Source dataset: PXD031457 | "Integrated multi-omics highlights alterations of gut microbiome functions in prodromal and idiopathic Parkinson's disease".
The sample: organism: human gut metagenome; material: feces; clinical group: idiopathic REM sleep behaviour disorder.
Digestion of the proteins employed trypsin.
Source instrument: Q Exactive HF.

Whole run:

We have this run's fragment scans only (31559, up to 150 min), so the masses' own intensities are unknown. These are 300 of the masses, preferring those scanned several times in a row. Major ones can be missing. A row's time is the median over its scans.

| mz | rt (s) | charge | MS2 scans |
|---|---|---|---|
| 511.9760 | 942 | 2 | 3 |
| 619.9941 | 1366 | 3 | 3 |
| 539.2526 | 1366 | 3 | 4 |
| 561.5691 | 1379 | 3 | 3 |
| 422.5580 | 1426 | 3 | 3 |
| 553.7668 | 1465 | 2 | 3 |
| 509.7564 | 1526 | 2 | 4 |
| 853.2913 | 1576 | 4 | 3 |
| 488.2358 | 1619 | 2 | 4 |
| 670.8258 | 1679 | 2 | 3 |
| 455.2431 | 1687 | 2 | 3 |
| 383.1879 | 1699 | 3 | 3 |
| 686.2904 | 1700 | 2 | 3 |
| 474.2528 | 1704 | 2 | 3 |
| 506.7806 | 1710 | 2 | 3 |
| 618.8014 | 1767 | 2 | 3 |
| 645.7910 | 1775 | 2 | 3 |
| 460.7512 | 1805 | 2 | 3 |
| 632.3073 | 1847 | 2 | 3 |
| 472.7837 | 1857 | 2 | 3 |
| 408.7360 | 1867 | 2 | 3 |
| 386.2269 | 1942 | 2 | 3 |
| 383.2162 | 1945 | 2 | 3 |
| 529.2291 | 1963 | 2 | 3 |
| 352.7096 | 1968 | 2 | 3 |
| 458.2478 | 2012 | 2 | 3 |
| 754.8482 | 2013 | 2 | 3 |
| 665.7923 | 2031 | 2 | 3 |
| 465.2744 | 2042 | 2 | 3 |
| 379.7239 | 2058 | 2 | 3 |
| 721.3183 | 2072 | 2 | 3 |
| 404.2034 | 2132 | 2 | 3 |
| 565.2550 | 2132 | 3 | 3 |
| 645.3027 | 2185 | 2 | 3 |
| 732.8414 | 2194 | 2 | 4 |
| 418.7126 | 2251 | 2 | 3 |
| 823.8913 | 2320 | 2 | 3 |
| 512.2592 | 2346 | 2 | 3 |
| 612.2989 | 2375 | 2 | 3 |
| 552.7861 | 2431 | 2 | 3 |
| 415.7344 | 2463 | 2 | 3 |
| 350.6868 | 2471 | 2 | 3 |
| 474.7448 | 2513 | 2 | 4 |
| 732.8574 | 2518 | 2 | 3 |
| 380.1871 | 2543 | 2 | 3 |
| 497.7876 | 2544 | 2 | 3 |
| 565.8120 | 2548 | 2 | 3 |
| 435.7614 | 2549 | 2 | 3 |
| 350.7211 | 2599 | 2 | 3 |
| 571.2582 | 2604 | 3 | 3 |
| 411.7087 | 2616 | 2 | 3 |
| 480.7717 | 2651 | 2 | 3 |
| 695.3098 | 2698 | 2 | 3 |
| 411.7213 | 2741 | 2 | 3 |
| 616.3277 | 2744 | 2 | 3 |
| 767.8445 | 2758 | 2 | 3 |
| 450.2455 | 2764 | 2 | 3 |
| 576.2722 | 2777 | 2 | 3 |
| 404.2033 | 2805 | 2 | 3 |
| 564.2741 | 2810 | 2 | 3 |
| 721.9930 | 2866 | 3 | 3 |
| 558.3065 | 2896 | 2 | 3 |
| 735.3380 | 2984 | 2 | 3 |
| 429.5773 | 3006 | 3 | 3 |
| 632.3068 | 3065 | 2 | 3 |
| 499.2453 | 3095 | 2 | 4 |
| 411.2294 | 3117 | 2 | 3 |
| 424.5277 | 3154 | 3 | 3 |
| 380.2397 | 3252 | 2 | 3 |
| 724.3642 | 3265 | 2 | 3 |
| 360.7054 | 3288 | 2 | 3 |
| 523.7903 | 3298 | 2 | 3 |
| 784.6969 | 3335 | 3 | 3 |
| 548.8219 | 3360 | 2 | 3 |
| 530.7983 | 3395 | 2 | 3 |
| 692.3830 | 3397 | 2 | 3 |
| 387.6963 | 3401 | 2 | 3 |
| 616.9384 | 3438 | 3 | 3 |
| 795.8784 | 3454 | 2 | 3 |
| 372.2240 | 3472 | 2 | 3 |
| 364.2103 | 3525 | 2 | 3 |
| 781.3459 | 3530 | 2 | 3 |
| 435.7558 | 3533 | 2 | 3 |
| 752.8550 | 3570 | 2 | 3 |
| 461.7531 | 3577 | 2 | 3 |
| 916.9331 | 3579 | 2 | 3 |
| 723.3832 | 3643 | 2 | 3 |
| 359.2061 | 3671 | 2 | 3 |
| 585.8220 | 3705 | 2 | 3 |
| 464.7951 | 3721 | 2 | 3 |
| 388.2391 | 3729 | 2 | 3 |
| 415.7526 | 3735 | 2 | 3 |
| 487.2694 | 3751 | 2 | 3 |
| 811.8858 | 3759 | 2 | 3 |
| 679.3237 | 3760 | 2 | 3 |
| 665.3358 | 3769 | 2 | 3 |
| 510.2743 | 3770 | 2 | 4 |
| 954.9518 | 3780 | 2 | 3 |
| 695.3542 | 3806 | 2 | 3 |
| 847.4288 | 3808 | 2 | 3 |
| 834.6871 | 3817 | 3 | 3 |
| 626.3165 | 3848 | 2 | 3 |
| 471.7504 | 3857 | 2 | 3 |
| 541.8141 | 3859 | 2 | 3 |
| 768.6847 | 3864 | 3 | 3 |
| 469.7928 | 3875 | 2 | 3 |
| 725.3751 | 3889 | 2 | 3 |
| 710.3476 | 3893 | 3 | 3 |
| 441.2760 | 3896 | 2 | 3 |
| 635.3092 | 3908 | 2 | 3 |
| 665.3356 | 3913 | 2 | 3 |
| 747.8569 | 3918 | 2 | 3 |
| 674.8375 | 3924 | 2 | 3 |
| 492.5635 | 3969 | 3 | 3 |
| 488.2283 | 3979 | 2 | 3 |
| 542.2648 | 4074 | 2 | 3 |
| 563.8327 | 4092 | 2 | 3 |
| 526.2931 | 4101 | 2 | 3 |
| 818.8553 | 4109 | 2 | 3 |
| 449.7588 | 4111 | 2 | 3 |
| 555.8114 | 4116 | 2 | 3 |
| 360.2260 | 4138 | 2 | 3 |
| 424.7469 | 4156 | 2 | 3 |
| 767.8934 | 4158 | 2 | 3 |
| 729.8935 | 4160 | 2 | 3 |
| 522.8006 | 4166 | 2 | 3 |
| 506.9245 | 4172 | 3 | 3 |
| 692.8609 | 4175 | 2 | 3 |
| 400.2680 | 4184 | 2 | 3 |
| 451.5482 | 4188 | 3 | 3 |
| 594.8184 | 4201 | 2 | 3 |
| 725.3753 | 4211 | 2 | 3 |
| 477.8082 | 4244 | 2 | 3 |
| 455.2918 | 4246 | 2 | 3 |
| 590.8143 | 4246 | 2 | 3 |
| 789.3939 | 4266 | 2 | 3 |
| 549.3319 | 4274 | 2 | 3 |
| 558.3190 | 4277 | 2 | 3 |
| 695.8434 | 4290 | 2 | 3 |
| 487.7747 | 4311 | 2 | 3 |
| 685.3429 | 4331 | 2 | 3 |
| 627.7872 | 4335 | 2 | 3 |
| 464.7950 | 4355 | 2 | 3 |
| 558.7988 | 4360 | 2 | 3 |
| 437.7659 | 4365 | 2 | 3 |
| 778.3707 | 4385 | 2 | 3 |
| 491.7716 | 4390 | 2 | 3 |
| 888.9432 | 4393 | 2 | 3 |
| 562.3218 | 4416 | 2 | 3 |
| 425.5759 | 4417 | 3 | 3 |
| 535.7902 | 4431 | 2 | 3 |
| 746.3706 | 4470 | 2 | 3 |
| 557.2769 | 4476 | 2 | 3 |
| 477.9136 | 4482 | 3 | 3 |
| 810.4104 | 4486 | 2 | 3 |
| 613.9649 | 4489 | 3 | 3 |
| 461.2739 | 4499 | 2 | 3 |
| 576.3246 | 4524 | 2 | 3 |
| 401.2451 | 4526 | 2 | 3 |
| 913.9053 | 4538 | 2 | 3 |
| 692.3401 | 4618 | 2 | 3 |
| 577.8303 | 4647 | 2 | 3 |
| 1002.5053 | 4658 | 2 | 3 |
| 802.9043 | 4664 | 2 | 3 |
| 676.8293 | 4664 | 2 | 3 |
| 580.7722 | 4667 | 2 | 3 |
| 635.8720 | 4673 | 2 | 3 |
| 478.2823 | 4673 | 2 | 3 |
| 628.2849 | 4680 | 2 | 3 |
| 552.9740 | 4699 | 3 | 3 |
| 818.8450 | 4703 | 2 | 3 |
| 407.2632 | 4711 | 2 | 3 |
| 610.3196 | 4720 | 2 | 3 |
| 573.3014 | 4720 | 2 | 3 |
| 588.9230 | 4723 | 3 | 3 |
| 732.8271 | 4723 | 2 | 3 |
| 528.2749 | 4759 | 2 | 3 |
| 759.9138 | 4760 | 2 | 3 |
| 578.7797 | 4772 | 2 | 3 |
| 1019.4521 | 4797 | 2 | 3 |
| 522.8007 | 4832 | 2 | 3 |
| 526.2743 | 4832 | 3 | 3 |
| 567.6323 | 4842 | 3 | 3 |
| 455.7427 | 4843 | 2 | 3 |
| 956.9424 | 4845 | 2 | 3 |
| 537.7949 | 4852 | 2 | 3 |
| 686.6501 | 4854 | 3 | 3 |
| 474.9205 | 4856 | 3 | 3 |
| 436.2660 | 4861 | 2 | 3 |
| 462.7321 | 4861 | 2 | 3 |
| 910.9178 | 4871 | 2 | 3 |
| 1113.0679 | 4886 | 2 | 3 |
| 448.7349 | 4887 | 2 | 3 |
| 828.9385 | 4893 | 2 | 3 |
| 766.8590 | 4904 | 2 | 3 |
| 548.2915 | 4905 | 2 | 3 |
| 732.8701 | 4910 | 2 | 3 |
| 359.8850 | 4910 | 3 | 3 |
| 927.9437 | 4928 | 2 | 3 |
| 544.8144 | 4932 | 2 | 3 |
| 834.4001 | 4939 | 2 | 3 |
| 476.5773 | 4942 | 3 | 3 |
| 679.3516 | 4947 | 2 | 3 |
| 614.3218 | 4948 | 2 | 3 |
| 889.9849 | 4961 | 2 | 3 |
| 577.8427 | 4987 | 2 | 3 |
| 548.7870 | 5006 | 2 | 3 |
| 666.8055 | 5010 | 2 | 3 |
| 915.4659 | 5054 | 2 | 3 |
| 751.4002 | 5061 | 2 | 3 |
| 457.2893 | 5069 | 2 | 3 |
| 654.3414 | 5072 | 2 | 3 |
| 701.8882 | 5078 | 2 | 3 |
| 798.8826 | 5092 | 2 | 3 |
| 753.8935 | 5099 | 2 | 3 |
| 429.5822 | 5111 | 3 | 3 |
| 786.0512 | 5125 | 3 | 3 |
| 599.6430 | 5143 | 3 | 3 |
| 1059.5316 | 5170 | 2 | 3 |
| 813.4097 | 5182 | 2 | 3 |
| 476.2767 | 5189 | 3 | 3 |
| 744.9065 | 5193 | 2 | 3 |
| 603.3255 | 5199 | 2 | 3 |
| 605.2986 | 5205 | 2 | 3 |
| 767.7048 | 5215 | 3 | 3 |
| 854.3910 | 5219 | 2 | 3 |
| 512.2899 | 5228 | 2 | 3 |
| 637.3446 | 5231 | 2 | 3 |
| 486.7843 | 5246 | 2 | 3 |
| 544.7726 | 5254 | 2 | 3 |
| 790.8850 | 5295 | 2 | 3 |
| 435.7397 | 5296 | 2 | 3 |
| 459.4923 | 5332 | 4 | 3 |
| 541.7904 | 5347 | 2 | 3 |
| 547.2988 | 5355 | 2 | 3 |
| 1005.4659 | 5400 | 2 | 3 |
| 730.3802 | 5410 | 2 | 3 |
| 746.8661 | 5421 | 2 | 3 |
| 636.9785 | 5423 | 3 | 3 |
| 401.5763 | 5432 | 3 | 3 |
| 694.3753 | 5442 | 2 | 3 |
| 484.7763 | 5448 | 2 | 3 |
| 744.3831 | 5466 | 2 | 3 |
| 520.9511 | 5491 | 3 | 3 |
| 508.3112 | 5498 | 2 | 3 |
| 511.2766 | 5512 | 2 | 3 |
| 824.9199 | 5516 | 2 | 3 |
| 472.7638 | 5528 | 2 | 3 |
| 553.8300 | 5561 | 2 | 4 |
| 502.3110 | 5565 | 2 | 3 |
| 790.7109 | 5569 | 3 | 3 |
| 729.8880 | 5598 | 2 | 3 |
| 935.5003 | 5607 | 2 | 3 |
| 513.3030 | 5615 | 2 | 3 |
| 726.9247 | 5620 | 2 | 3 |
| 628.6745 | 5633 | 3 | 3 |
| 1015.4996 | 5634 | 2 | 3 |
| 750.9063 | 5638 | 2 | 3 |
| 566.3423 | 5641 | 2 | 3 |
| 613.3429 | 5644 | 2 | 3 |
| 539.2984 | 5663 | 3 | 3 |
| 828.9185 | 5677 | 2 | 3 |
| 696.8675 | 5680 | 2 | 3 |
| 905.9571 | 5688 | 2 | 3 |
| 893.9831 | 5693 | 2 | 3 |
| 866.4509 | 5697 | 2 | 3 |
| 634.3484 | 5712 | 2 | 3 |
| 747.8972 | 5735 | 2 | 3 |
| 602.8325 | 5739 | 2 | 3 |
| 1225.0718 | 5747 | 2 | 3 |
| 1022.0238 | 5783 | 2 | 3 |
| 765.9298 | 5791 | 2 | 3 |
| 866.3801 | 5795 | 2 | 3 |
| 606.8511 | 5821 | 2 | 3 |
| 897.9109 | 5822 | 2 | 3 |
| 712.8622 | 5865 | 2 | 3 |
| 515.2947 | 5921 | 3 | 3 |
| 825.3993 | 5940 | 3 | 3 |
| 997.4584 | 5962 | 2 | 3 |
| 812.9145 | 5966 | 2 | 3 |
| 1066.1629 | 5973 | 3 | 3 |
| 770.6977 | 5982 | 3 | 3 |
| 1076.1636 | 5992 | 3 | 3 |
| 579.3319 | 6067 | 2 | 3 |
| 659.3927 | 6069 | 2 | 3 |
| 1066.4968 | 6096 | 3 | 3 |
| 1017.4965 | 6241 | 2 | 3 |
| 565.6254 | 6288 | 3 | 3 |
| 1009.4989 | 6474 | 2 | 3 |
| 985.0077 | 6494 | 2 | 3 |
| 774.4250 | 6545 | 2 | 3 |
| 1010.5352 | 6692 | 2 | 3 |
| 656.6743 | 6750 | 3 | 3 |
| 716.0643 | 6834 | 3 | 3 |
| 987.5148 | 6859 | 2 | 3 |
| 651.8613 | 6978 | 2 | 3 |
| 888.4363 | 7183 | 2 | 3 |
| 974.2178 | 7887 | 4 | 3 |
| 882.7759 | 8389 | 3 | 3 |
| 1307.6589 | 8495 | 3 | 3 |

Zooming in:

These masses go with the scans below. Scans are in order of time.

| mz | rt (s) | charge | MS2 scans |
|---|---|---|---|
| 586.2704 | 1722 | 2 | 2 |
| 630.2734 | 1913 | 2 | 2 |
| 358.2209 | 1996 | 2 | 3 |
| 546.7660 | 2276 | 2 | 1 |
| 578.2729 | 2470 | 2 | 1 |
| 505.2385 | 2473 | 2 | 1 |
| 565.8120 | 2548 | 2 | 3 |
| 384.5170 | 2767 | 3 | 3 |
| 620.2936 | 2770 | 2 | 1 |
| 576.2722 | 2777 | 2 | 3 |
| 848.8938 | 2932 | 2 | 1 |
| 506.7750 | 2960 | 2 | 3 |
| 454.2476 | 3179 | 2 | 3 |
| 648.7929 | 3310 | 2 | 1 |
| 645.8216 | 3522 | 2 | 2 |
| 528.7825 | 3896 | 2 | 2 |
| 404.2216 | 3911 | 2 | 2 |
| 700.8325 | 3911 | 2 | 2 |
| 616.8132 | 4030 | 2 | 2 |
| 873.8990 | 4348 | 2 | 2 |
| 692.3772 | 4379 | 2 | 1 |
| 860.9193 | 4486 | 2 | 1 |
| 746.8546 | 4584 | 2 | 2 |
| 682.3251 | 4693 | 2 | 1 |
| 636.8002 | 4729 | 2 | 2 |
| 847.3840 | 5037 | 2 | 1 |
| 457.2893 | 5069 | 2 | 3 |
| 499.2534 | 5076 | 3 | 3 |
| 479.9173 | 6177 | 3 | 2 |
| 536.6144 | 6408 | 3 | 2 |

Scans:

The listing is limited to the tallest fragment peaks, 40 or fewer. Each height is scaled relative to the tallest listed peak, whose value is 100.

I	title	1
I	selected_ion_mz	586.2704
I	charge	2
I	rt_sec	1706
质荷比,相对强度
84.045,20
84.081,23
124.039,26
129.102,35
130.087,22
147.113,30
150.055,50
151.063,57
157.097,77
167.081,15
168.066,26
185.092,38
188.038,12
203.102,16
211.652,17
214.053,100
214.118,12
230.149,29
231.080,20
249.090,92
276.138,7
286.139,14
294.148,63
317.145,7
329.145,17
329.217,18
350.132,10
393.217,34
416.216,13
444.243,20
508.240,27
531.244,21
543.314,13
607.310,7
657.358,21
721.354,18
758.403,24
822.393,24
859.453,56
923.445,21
Possible peptides:
1. TM(ox)TTNVDVM(ox)K (almost certain, 99%)
Marked peaks: 249.09 b2; 294.15 y2; 859.45 y8-CH4SO; 185.09 b2-CH4SO; 129.10 y1-H2O; 393.22 y3; 147.11 y1; 230.15 y2-CH4SO; 508.24 y4; 758.40 y7-CH4SO; 822.39 y7; 84.08 immonium K-NH3; 130.09 y1-NH3; 657.36 y6-CH4SO; 923.45 y8; 444.24 y4-CH4SO; 231.08 b2-H2O; 329.22 y3-CH4SO; 721.35 y6; 329.15 internal-NVD; 286.14 b3-CH4SO; 416.22 internal-TTNV; 543.31 y5-CH4SO; 350.13 b3; 607.31 y5; 317.15 internal-TTN; 276.14 y2-H2O

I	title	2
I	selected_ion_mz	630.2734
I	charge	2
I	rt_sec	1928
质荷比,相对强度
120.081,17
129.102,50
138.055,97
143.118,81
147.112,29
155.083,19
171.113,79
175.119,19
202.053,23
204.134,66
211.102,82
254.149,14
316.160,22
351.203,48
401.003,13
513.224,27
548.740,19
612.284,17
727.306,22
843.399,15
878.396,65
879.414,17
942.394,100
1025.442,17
Possible peptides:
1. VAM(ox)GGTDNM(ox)FGK (almost certain, 99%)
Marked peaks: 942.39 y9; 143.12 a2; 171.11 b2; 204.13 y2; 878.40 y9-CH4SO; 129.10 y1-H2O; 351.20 y3; 147.11 y1; 727.31 y6; 120.08 immonium F; 1025.44 y10-CH4SO; 612.28 y5; 254.15 b3-CH4SO

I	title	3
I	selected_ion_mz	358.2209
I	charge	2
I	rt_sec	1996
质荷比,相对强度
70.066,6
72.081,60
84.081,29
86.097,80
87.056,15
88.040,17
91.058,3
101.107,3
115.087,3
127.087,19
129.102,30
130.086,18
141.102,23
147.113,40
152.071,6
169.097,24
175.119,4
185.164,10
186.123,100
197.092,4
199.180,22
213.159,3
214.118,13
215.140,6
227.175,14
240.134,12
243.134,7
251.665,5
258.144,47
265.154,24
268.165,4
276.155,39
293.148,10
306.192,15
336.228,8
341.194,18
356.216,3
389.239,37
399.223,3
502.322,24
Possible peptides:
1. GGVILEK (about even, 60%)
2. none of these (about even, 40%)
Marked peaks: 186.12 a3; 86.10 immonium L/I; 72.08 immonium V; 258.14 y2-H2O; 147.11 y1; 276.16 y2; 389.24 y3; 129.10 y1-H2O; 84.08 immonium K-NH3; 502.32 y4; 199.18 internal-IL-CO; 130.09 y1-NH3; 87.06 a2; 227.18 internal-IL; 214.12 b3; 185.16 internal-VI-CO; 243.13 internal-LE; 215.14 internal-LE-CO; 251.67 y4^2+; 356.22 internal-ILE; 213.16 internal-VI; 101.11 immonium K

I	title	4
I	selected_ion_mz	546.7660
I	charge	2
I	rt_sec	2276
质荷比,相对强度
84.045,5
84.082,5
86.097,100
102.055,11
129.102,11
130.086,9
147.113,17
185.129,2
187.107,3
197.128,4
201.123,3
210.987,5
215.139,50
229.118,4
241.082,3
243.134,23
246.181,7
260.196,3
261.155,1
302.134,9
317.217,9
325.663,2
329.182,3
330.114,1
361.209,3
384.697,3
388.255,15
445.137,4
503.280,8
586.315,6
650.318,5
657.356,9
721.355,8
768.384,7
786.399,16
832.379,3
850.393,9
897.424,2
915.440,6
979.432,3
Possible peptides:
1. LEEAM(ox)DAGIK (almost certain, 99%)
Marked peaks: 86.10 immonium L/I; 215.14 a2; 243.13 b2; 147.11 y1; 786.40 y8-CH4SO; 388.26 y4; 102.06 immonium E; 129.10 y1-H2O; 317.22 y3; 130.09 y1-NH3; 850.39 y8; 657.36 y7-CH4SO; 721.36 y7; 503.28 y5; 915.44 y9-CH4SO; 586.32 y6-CH4SO; 84.08 immonium K-NH3; 84.05 immonium E-H2O; 650.32 y6; 979.43 y9; 260.20 y2; 832.38 y8-H2O; 325.66 y6^2+

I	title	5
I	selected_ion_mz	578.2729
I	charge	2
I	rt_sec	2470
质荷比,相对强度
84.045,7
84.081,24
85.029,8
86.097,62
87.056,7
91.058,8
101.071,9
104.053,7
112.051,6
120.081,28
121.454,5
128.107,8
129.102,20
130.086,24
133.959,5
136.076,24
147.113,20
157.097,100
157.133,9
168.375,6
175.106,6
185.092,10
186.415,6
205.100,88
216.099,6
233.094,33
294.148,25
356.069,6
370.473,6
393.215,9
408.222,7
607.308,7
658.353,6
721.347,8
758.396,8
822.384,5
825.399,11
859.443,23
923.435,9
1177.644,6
Compared with scan 1, the neutral mass is about 15.99 Da lighter. Recurring here: that scan's y1, y2, y3, y5, y6 and y8. Shifted by that mass: scan 1's b2 to 233.09.
Possible peptides:
1. TMTTNVDVM(ox)K (almost certain, 99%)
Marked peaks: 205.10 a2; 233.09 b2; 294.15 y2; 84.08 immonium K-NH3; 130.09 y1-NH3; 859.44 y8-CH4SO; 129.10 y1-H2O; 147.11 y1; 923.44 y8; 393.22 y3; 721.35 y6; 758.40 y7-CH4SO; 87.06 immonium N; 607.31 y5; 104.05 immonium M

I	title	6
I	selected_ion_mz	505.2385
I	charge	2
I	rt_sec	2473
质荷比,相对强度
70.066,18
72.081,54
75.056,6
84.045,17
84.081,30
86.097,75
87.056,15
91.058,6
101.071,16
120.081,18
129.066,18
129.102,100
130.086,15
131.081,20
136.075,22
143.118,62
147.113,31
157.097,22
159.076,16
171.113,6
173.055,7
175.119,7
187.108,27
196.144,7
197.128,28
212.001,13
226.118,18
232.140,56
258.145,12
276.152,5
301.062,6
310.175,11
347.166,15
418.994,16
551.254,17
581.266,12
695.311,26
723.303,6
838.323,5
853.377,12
Possible peptides:
1. GVSANSFDGR (almost certain, 99%)
Marked peaks: 129.10 a2; 232.14 y2; 72.08 immonium V; 695.31 y6; 157.10 b2; 226.12 b3-H2O; 120.08 immonium F; 347.17 y3; 87.06 immonium N; 581.27 y5; 853.38 y8; 258.15 internal-VSA; 175.12 y1

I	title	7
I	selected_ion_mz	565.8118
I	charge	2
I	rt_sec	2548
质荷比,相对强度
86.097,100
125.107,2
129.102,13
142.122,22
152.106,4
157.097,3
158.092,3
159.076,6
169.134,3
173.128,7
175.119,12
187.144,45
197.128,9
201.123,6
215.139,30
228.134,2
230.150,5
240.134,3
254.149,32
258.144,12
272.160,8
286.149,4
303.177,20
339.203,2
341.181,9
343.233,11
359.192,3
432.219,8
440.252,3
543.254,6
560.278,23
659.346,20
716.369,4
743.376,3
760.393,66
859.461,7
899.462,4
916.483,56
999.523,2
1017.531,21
Possible peptides:
1. LTEKQVEQR (more likely than not, 70%)
2. LTEKVQEQR (less likely, 20%)
These differ by one swap of neighbours.
Marked peaks, assuming the first: 86.10 immonium L/I; 916.48 y7; 187.14 a2; 215.14 b2; 1017.53 y8; 659.35 y5; 303.18 y2; 175.12 y1; 258.14 internal-EK; 197.13 b2-H2O; 341.18 internal-TEK-H2O; 432.22 y3; 230.15 internal-EK-CO; 286.15 y2-NH3; 899.46 y7-NH3; 240.13 internal-EK-H2O; 359.19 internal-TEK; 158.09 y1-NH3; 228.13 internal-QV; 999.52 y8-H2O

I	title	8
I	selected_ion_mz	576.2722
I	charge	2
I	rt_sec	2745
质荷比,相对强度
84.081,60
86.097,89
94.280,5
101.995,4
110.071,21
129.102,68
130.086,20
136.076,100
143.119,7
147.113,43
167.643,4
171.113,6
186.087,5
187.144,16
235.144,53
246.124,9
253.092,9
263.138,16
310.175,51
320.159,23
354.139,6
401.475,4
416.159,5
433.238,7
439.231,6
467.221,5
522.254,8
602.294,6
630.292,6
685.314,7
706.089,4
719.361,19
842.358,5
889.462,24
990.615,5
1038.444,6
Possible peptides:
1. ITDHYPDYK (about even, 50%)
2. LTDHYPDYK (about even, 50%)
These differ only by I and L, which have the same mass.
Marked peaks, assuming the first: 136.08 immonium Y; 86.10 immonium L/I; 129.10 y1-H2O; 84.08 immonium K-NH3; 310.18 y2; 147.11 y1; 110.07 immonium H; 130.09 y1-NH3; 187.14 a2; 253.09 internal-DH; 522.25 y4; 685.31 y5; 354.14 internal-TDH; 630.29 b5; 439.23 a4; 1038.44 y8; 467.22 b4; 842.36 b7

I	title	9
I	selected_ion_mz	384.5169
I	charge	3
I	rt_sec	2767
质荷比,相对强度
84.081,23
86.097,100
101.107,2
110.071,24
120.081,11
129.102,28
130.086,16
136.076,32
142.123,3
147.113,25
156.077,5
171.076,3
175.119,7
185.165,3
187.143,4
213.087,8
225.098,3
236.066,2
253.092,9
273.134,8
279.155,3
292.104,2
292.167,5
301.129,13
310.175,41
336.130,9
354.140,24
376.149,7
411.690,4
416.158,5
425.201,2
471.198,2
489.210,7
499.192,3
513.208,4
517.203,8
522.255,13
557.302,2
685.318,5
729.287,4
Possible peptides:
1. ITDHYPDYK (about even, 50%)
2. LTDHYPDYK (about even, 50%)
These differ only by I and L, which have the same mass.
Marked peaks, assuming the first: 86.10 immonium L/I; 310.18 y2; 136.08 immonium Y; 129.10 y1-H2O; 147.11 y1; 354.14 internal-TDH; 110.07 immonium H; 84.08 immonium K-NH3; 130.09 y1-NH3; 522.26 y4; 301.13 internal-HY; 253.09 internal-DH; 336.13 internal-TDH-H2O; 213.09 internal-PD; 517.20 internal-TDHY; 273.13 internal-HY-CO; 376.15 internal-YPD; 416.16 internal-DHY; 685.32 y5; 292.17 y2-H2O; 513.21 internal-DHYP; 411.69 y6^2+; 187.14 a2; 225.10 internal-DH-CO; 425.20 y3; 101.11 immonium K

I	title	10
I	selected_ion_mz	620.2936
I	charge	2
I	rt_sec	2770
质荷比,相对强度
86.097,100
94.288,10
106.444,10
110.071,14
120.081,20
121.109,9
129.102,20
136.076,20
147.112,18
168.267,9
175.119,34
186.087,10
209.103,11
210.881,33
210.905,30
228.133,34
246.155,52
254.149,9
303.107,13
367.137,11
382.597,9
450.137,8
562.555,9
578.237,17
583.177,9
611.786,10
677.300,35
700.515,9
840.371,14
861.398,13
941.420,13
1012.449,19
Possible peptides: unknown

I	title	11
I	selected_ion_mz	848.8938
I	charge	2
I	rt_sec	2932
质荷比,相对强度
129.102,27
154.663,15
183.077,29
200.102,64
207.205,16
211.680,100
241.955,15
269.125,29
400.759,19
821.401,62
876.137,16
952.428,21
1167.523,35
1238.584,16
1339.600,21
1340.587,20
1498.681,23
Possible peptides:
1. AQSATASQMSSLSDANK (more likely than not, 75%)
2. AQSATAAQM(ox)SSLSDANK (less likely, 15%)
The evidence is split between these peptides.
Marked peaks, assuming the first: 200.10 b2; 821.40 y8; 1167.52 y11; 183.08 b2-NH3; 269.13 b3-H2O; 129.10 y1-H2O; 952.43 y9; 1339.60 y13; 1238.58 y12

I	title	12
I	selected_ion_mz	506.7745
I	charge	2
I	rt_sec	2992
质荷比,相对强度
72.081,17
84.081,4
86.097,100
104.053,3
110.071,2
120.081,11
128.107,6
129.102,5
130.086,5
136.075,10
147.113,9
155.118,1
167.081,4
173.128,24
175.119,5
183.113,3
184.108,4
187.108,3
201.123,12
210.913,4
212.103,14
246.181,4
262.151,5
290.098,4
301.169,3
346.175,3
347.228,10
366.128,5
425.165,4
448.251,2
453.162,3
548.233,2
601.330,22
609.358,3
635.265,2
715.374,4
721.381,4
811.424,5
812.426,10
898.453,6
Possible peptides:
1. ISSDYVTVK as its M+1 isotope (almost certain, 99%)
Marked peaks: 86.10 immonium L/I; 173.13 a2; 72.08 immonium V; 201.12 b2; 347.23 y3; 136.08 immonium Y; 812.43 y7 M+1; 147.11 y1; 898.45 y8; 129.10 y1-H2O; 366.13 internal-SDY; 130.09 y1-NH3; 811.42 y7; 246.18 y2; 84.08 immonium K-NH3; 290.10 internal-SSD; 609.36 y5; 453.16 internal-SSDY; 183.11 b2-H2O; 548.23 b5-H2O

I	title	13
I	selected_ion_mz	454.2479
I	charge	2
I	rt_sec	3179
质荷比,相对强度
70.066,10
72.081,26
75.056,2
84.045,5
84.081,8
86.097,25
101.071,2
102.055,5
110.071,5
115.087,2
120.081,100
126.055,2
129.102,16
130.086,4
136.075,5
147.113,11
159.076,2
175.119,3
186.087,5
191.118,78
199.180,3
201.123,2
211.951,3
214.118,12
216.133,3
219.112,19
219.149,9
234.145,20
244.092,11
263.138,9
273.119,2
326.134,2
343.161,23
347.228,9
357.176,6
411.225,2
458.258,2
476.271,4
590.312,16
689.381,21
Possible peptides:
1. AFVNEISK (almost certain, 98%)
Marked peaks: 120.08 immonium F; 191.12 a2; 72.08 immonium V; 86.10 immonium L/I; 343.16 internal-VNE; 689.38 y6; 234.15 y2; 219.11 b2; 590.31 y5; 129.10 y1-H2O; 214.12 internal-VN; 244.09 internal-NE; 147.11 y1; 347.23 y3; 84.08 immonium K-NH3; 357.18 internal-NEI; 102.06 immonium E; 84.05 immonium E-H2O; 130.09 y1-NH3; 476.27 y4; 216.13 y2-H2O; 458.26 y4-H2O; 201.12 internal-IS

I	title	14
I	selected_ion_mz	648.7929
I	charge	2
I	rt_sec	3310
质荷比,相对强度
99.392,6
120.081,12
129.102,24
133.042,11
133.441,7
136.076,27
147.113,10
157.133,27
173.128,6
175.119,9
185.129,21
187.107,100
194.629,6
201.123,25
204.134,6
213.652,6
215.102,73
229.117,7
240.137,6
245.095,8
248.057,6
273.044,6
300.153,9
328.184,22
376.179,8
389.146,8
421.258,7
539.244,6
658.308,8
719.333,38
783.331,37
Possible peptides:
1. DVLADPM(ox)YNS(fo)K (about even, 55%)
2. DVLADP(ox)MYNS(fo)K (less likely, 30%)
Too few site-determining ions to place the modification firmly.
Marked peaks, assuming the first: 187.11 a2; 215.10 b2; 719.33 y6-CH4SO; 783.33 y6; 136.08 immonium Y; 157.13 internal-LA-CO; 129.10 y1-H2O; 328.18 b3; 185.13 internal-LA; 147.11 y1; 300.15 internal-LAD; 376.18 y3; 245.10 internal-PM(ox); 539.24 y4

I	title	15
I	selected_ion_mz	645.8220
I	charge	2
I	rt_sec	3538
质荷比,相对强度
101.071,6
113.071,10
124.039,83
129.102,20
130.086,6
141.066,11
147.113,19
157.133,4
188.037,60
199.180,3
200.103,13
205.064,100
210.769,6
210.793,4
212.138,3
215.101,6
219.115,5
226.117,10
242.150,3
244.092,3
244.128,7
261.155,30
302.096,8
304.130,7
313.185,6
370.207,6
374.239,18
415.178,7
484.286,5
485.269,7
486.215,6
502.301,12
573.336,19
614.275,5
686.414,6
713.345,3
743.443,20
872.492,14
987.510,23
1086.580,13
Possible peptides:
1. GM(ox)VDEGLAQINK (almost certain, 99%)
Marked peaks: 205.06 b2; 261.16 y2; 987.51 y9; 129.10 y1-H2O; 743.44 y7; 147.11 y1; 573.34 y5; 374.24 y3; 872.49 y8; 200.10 internal-AQ; 1086.58 y10; 502.30 y4; 141.07 b2-CH4SO; 302.10 internal-DEG; 244.13 y2-NH3; 485.27 y4-NH3; 304.13 b3; 370.21 internal-GLAQ; 130.09 y1-NH3; 215.10 internal-VD; 686.41 y6; 101.07 immonium Q; 313.19 internal-LAQ; 484.29 y4-H2O; 242.15 internal-QI

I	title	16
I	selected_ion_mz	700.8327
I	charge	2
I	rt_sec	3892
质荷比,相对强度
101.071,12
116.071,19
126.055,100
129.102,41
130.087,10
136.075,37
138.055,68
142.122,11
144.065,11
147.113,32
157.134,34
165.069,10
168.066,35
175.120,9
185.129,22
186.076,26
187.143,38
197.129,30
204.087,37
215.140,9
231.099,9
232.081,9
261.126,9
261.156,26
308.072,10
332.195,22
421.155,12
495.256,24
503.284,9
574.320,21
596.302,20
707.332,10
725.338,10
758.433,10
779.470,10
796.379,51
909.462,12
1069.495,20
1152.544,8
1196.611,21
Possible peptides:
1. ALM(ox)C(cam)LAETYGQK (almost certain, 99%)
Marked peaks: 796.38 y7; 129.10 y1-H2O; 136.08 immonium Y; 157.13 a2; 147.11 y1; 495.26 y4; 185.13 b2; 332.20 y3; 1069.50 y9; 596.30 y5; 101.07 immonium Q; 421.16 internal-LM(ox)C(cam); 909.46 y8; 130.09 y1-NH3; 725.34 y6; 707.33 y6-H2O

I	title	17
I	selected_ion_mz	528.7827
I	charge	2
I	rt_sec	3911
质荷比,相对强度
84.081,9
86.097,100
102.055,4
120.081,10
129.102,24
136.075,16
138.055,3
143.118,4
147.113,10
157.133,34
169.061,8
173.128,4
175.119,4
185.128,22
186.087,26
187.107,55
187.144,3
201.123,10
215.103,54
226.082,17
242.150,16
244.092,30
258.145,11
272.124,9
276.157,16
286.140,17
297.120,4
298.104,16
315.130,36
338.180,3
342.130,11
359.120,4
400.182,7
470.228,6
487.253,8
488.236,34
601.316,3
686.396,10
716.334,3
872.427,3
Possible peptides:
1. LAGVDIPN(deam)EK (almost certain, 98%)
Marked peaks: 86.10 immonium L/I; 488.24 y4; 157.13 a2; 129.10 y1-H2O; 185.13 b2; 242.15 b3; 276.16 y2; 342.13 internal-PN(deam)E; 258.15 y2-H2O; 147.11 y1; 84.08 immonium K-NH3; 272.12 internal-GVD; 470.23 y4-H2O; 102.06 immonium E; 716.33 y6; 601.32 y5; 872.43 y8

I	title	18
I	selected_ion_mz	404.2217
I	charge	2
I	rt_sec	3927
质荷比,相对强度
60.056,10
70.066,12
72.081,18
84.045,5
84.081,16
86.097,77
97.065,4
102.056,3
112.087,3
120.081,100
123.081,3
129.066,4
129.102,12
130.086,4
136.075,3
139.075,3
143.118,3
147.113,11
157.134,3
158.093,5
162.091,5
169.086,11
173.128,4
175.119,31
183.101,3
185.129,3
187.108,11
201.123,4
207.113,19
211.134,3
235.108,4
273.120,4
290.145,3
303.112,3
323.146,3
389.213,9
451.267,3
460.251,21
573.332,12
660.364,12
Possible peptides:
1. FSLAVDR (almost certain, 98%)
Marked peaks: 120.08 immonium F; 86.10 immonium L/I; 175.12 y1; 460.25 y4; 207.11 a2; 72.08 immonium V; 573.33 y5; 660.36 y6; 389.21 y3; 158.09 y1-NH3; 235.11 b2; 173.13 internal-SL-CO; 273.12 y2-NH3; 201.12 internal-SL; 157.13 internal-LA-CO; 290.15 y2; 112.09 immonium R-NH3; 185.13 internal-LA

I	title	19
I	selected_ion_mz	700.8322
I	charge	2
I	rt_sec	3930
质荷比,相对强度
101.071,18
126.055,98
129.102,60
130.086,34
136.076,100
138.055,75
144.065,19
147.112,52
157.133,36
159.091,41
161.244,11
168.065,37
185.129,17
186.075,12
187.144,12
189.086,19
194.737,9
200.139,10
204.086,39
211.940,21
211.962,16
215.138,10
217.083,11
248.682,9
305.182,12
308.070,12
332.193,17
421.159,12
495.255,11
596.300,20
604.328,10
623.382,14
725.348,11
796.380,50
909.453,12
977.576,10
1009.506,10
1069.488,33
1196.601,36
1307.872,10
The same precursor as scan 16. Recurring here: that scan's b2, y1, y3, y4, y5, y6, y7 and y8.
Possible peptides:
1. ALM(ox)C(cam)LAETYGQK (almost certain, 99%)
Marked peaks: 136.08 immonium Y; 129.10 y1-H2O; 147.11 y1; 796.38 y7; 157.13 a2; 130.09 y1-NH3; 1069.49 b9; 596.30 y5; 101.07 immonium Q; 332.19 y3; 185.13 b2; 909.45 y8; 421.16 internal-LM(ox)C(cam); 725.35 y6; 495.26 y4

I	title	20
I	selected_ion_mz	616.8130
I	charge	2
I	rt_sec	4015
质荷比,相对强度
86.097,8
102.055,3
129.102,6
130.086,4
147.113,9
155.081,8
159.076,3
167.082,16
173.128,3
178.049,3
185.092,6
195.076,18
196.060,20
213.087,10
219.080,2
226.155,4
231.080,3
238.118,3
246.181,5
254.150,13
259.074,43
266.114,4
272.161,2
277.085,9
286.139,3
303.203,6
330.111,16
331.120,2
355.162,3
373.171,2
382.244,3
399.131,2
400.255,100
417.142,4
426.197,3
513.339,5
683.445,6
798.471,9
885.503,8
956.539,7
Possible peptides:
1. EM(ox)ASN(deam)GLIPGVK (almost certain, 99%)
Marked peaks: 400.26 y4; 259.07 b2-H2O; 330.11 b3-H2O; 254.15 internal-PGV; 213.09 b2-CH4SO; 147.11 y1; 277.09 b2; 798.47 y8; 155.08 internal-PG; 86.10 immonium L/I; 885.50 y9; 956.54 y10; 129.10 y1-H2O; 303.20 y3; 683.45 y7; 513.34 y5; 246.18 y2; 417.14 b4-H2O; 130.09 y1-NH3; 102.06 a1; 286.14 internal-N(deam)GL; 159.08 internal-AS; 382.24 y4-H2O; 219.08 internal-M(ox)A; 373.17 internal-SN(deam)GL

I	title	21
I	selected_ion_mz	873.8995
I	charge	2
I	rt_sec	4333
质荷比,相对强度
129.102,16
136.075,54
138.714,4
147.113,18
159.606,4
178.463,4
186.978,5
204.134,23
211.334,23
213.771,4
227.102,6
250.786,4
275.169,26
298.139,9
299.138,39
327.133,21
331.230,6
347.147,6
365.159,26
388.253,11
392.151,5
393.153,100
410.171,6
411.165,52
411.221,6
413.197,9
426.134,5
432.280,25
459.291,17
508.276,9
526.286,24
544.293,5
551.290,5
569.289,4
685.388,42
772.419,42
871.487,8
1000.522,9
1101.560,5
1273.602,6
Possible peptides:
1. YYM(ox)DGTEVSPEALAGK (almost certain, 99%)
Marked peaks: 136.08 immonium Y; 772.42 y8; 685.39 y7; 299.14 a2; 275.17 y3; 204.13 y2; 327.13 b2; 147.11 y1; 459.29 y5; 129.10 y1-H2O; 388.25 y4; 298.14 internal-PEA; 1000.52 y10; 871.49 y9; 411.22 internal-PEAL; 410.17 b3-CH4SO; 227.10 internal-PE; 426.13 internal-YM(ox)D; 551.29 y11^2+; 1101.56 y11

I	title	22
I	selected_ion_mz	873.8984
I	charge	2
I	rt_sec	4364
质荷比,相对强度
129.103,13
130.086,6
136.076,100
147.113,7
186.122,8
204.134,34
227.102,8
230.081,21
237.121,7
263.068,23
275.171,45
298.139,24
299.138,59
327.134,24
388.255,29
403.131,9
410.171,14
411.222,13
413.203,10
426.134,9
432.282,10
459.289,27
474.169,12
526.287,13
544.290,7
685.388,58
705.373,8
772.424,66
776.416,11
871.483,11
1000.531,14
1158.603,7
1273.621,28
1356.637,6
Same precursor as scan 21. Recurring here: scan 21's y2, y3, y4, y5, y7, y8, y9 and y10.
Possible peptides:
1. YYM(ox)DGTEVSPEALAGK (almost certain, 99%)
Marked peaks: 136.08 immonium Y; 772.42 y8; 299.14 a2; 685.39 y7; 275.17 y3; 204.13 y2; 388.26 y4; 1273.62 y13; 459.29 y5; 327.13 b2; 298.14 internal-PEA; 263.07 internal-M(ox)D; 1000.53 y10; 410.17 b3-CH4SO; 129.10 y1-H2O; 411.22 internal-PEAL; 474.17 b3; 871.48 y9; 413.20 internal-EVSP; 426.13 internal-YM(ox)D; 186.12 y2-H2O; 227.10 internal-PE; 1158.60 y12; 147.11 y1; 130.09 y1-NH3

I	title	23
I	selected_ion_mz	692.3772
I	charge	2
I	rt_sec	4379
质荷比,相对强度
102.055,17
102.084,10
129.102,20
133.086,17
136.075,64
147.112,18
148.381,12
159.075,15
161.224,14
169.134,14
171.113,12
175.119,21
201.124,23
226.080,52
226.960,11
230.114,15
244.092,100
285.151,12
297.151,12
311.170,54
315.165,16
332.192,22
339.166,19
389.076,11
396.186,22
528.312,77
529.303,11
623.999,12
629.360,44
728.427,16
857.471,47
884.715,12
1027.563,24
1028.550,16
Possible peptides:
1. ENIGIEVTPVNAK (almost certain, 99%)
Marked peaks: 244.09 b2; 528.31 y5; 311.17 internal-PVN; 226.08 b2-H2O; 857.47 y8; 629.36 y6; 201.12 y2-NH3; 332.19 y3; 396.19 b4-H2O; 129.10 y1-H2O; 339.17 b3-H2O; 147.11 y1; 102.06 a1; 315.17 y3-NH3; 728.43 y7; 171.11 internal-IG

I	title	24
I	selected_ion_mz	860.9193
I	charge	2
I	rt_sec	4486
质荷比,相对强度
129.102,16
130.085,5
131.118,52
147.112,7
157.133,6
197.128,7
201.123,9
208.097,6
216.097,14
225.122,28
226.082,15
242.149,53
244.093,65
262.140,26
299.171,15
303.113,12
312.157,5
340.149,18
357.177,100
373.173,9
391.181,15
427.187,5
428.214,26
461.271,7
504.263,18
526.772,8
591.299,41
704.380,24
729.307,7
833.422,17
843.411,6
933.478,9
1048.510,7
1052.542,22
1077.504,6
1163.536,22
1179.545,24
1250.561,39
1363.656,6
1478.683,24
Possible peptides:
1. LQDLSSNEELSLEDK as its M+1 isotope (almost certain, 99%)
Marked peaks: 357.18 b3; 244.09 internal-QD; 242.15 b2; 591.30 y5; 1250.56 y11; 225.12 b2-NH3; 262.14 y2; 1478.68 y13; 704.38 y6; 1163.54 y10; 504.26 y4; 340.15 b3-NH3; 833.42 y7; 129.10 y1-H2O; 391.18 y3; 216.10 internal-QD-CO; 373.17 y3-H2O; 201.12 internal-LS; 147.11 y1; 1363.66 y12; 130.09 y1-NH3

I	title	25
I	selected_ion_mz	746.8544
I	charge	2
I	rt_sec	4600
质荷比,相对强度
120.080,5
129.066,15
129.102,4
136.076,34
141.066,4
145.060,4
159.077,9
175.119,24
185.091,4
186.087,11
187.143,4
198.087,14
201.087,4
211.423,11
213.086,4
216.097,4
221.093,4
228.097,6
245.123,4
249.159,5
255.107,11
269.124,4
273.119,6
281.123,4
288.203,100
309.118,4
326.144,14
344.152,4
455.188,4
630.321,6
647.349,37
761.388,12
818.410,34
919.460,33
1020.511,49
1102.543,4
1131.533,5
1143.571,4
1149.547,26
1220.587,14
Possible peptides:
1. GAGSAETTGNPFDLR (almost certain, 99%)
Marked peaks: 288.20 y2; 1020.51 y9; 647.35 y5; 818.41 y7; 919.46 y8; 1149.55 y10; 175.12 y1; 129.07 b2; 198.09 internal-AGS-H2O; 1220.59 y11; 326.14 b5-H2O; 761.39 y6; 255.11 b4-H2O; 186.09 b3; 159.08 internal-SA; 273.12 b4; 630.32 y5-NH3; 120.08 immonium F; 1131.53 y10-H2O; 216.10 internal-AGS; 455.19 b6-H2O; 201.09 internal-AE; 269.12 internal-GNP; 141.07 internal-SA-H2O; 145.06 internal-GS; 245.12 a4; 344.15 b5

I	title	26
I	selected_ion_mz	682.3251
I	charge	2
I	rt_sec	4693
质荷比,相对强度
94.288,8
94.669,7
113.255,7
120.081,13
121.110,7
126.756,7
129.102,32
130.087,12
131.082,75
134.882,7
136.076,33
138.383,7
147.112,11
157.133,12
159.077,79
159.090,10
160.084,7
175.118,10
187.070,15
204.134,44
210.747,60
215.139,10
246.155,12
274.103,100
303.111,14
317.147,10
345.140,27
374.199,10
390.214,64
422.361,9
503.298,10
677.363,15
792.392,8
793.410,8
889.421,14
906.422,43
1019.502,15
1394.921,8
Possible peptides:
1. SADALNDSSLWGK (almost certain, 99%)
Marked peaks: 274.10 b3; 159.08 b2; 131.08 a2; 390.21 y3; 204.13 y2; 906.42 y8; 129.10 y1-H2O; 345.14 b4; 677.36 y6; 187.07 internal-AD; 130.09 y1-NH3; 147.11 y1; 503.30 y4; 159.09 immonium W; 317.15 a4; 792.39 y7

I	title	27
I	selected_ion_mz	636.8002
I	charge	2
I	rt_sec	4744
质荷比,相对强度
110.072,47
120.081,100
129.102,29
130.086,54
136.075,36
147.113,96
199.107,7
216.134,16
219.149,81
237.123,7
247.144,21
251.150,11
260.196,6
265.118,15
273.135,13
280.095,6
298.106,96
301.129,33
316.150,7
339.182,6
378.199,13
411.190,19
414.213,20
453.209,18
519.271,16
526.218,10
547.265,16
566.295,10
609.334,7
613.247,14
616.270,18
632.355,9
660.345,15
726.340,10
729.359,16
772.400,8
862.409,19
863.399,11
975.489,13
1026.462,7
Possible peptides:
1. FVYHLSDLC(triox)K (highly likely, 90%)
Marked peaks: 120.08 immonium F; 298.11 y2; 147.11 y1; 219.15 a2; 130.09 y1-NH3; 110.07 immonium H; 136.08 immonium Y; 301.13 internal-YH; 129.10 y1-H2O; 247.14 b2; 414.21 internal-YHL; 862.41 b7; 411.19 y3; 453.21 internal-HLSD; 547.27 b4; 519.27 a4; 660.35 b5; 613.25 y5; 975.49 b8; 273.14 internal-YH-CO; 251.15 internal-HL; 863.40 y7; 726.34 y6; 526.22 y4; 632.36 a5; 316.15 internal-LSD; 1026.46 y8; 280.10 y2-H2O

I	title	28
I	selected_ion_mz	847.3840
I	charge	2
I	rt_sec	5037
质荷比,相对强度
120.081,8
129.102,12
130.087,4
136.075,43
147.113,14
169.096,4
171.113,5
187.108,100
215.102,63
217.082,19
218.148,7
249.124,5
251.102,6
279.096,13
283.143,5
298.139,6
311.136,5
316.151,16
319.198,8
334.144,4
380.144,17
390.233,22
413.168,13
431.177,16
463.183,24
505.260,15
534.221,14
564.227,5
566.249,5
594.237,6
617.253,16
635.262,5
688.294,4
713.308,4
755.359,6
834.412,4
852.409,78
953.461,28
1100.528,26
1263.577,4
Possible peptides:
1. DVTDYFTPSYDATAK (almost certain, 99%)
Marked peaks: 187.11 a2; 852.41 y8; 215.10 b2; 136.08 immonium Y; 953.46 y9; 1100.53 y10; 463.18 internal-PSYD; 390.23 y4; 217.08 internal-TD; 380.14 internal-TDY; 431.18 b4; 316.15 b3; 505.26 y5; 534.22 internal-PSYDA; 147.11 y1; 413.17 b4-H2O; 279.10 internal-DY; 129.10 y1-H2O; 319.20 y3; 120.08 immonium F; 218.15 y2; 755.36 y7; 251.10 internal-SY; 298.14 b3-H2O; 594.24 b5; 249.12 internal-FT; 566.25 a5; 635.26 internal-PSYDAT; 130.09 y1-NH3; 834.41 y8-H2O; 1263.58 y11

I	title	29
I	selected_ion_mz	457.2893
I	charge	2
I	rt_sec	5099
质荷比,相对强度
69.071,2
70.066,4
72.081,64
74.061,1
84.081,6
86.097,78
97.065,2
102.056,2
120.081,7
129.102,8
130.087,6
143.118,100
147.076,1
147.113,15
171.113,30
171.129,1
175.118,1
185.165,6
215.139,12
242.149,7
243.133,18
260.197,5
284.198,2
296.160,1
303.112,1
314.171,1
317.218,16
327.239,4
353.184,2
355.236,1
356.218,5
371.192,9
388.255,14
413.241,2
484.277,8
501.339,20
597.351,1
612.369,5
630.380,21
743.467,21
Possible peptides:
1. AVIELAGIK (almost certain, 99%)
Marked peaks: 143.12 a2; 86.10 immonium L/I; 72.08 immonium V; 171.11 b2; 743.47 y7; 630.38 y6; 501.34 y5; 243.13 internal-IE; 317.22 y3; 147.11 y1; 388.26 y4; 215.14 internal-IE-CO; 371.19 internal-ELAG; 129.10 y1-H2O; 242.15 internal-LAG; 84.08 immonium K-NH3; 130.09 y1-NH3; 612.37 y6-H2O; 356.22 internal-IEL; 260.20 y2; 413.24 b4; 284.20 b3; 102.06 immonium E; 314.17 internal-ELA; 355.24 internal-LAGI; 296.16 internal-ELA-H2O

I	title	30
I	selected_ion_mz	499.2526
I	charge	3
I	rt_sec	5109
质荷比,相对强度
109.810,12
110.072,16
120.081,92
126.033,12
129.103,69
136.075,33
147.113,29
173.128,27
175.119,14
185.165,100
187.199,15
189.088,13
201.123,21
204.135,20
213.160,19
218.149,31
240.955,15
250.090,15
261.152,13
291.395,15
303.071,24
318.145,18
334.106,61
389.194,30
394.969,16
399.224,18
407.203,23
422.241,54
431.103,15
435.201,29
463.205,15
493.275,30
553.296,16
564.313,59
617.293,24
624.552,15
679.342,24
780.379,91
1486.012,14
Possible peptides:
1. VLADM(ox)AVTDAAGFAK (almost certain, 99%)
Marked peaks: 185.17 a2; 120.08 immonium F; 780.38 y8; 129.10 y1-H2O; 334.11 internal-ADM(ox); 564.31 y6; 422.24 y4; 218.15 y2; 493.28 y5; 147.11 y1; 679.34 y7; 617.29 b6; 201.12 y2-NH3; 213.16 b2; 399.22 b4; 318.15 internal-M(ox)AV; 553.30 b6-CH4SO

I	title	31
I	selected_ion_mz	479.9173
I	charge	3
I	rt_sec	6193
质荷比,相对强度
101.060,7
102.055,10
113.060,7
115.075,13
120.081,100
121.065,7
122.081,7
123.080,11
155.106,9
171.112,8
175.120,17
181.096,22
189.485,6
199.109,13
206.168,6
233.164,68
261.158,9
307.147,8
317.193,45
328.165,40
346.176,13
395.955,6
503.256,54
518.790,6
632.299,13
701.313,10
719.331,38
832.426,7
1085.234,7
Possible peptides:
1. FIPTFLSEGEAAR (almost certain, 99%)
Marked peaks: 120.08 immonium F; 233.16 a2; 503.26 y5; 317.19 y3; 328.17 internal-PTF-H2O; 719.33 y7; 181.10 internal-PT-H2O; 175.12 y1; 346.18 internal-PTF; 199.11 internal-PT; 632.30 y6; 102.06 immonium E; 261.16 b2; 171.11 internal-PT-CO

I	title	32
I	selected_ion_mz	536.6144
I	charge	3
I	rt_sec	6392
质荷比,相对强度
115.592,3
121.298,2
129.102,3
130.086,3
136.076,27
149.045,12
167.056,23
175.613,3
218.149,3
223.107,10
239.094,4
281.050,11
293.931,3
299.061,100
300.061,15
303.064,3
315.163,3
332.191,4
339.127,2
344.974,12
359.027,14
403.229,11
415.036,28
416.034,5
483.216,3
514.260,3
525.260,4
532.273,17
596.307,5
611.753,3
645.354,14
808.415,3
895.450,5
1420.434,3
Possible peptides:
1. IGTVGDAVSYIEANAK (highly likely, 90%)
Marked peaks: 136.08 immonium Y; 532.27 y5; 645.35 y6; 403.23 y4; 596.31 b7-H2O; 895.45 y8; 525.26 b6-H2O; 332.19 y3; 218.15 y2; 808.42 y7; 129.10 y1-H2O; 514.26 y5-H2O; 130.09 y1-NH3; 315.16 y3-NH3

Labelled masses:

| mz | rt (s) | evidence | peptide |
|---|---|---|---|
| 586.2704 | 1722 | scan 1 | TM(ox)TTNVDVM(ox)K |
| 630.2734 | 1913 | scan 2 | VAM(ox)GGTDNM(ox)FGK |
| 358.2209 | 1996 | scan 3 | GGVILEK (uncertain) |
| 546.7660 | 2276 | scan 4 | LEEAM(ox)DAGIK |
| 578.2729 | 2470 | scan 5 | TMTTNVDVM(ox)K |
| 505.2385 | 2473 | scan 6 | GVSANSFDGR |
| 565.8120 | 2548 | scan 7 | LTEKQVEQR (uncertain) |
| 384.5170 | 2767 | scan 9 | ITDHYPDYK (I or L uncertain) |
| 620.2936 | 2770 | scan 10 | unknown |
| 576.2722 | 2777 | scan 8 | ITDHYPDYK (I or L uncertain) |
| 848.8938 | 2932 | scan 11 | AQSATASQMSSLSDANK (uncertain) |
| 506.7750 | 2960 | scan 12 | ISSDYVTVK as its M+1 isotope |
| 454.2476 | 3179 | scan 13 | AFVNEISK |
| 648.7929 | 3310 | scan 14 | DVLADPM(ox)YNS(fo)K (site uncertain) |
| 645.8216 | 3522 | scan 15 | GM(ox)VDEGLAQINK |
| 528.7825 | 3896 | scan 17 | LAGVDIPN(deam)EK |
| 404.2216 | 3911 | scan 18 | FSLAVDR |
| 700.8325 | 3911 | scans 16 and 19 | ALM(ox)C(cam)LAETYGQK |
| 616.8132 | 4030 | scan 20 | EM(ox)ASN(deam)GLIPGVK |
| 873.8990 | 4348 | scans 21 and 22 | YYM(ox)DGTEVSPEALAGK |
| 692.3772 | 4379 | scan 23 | ENIGIEVTPVNAK |
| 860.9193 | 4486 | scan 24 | LQDLSSNEELSLEDK as its M+1 isotope |
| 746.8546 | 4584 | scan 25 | GAGSAETTGNPFDLR |
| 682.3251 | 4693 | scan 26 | SADALNDSSLWGK |
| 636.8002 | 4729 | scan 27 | FVYHLSDLC(triox)K |
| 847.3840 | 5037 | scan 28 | DVTDYFTPSYDATAK |
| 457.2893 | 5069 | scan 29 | AVIELAGIK |
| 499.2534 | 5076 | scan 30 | VLADM(ox)AVTDAAGFAK |
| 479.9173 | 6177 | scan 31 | FIPTFLSEGEAAR |
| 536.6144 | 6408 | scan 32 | IGTVGDAVSYIEANAK |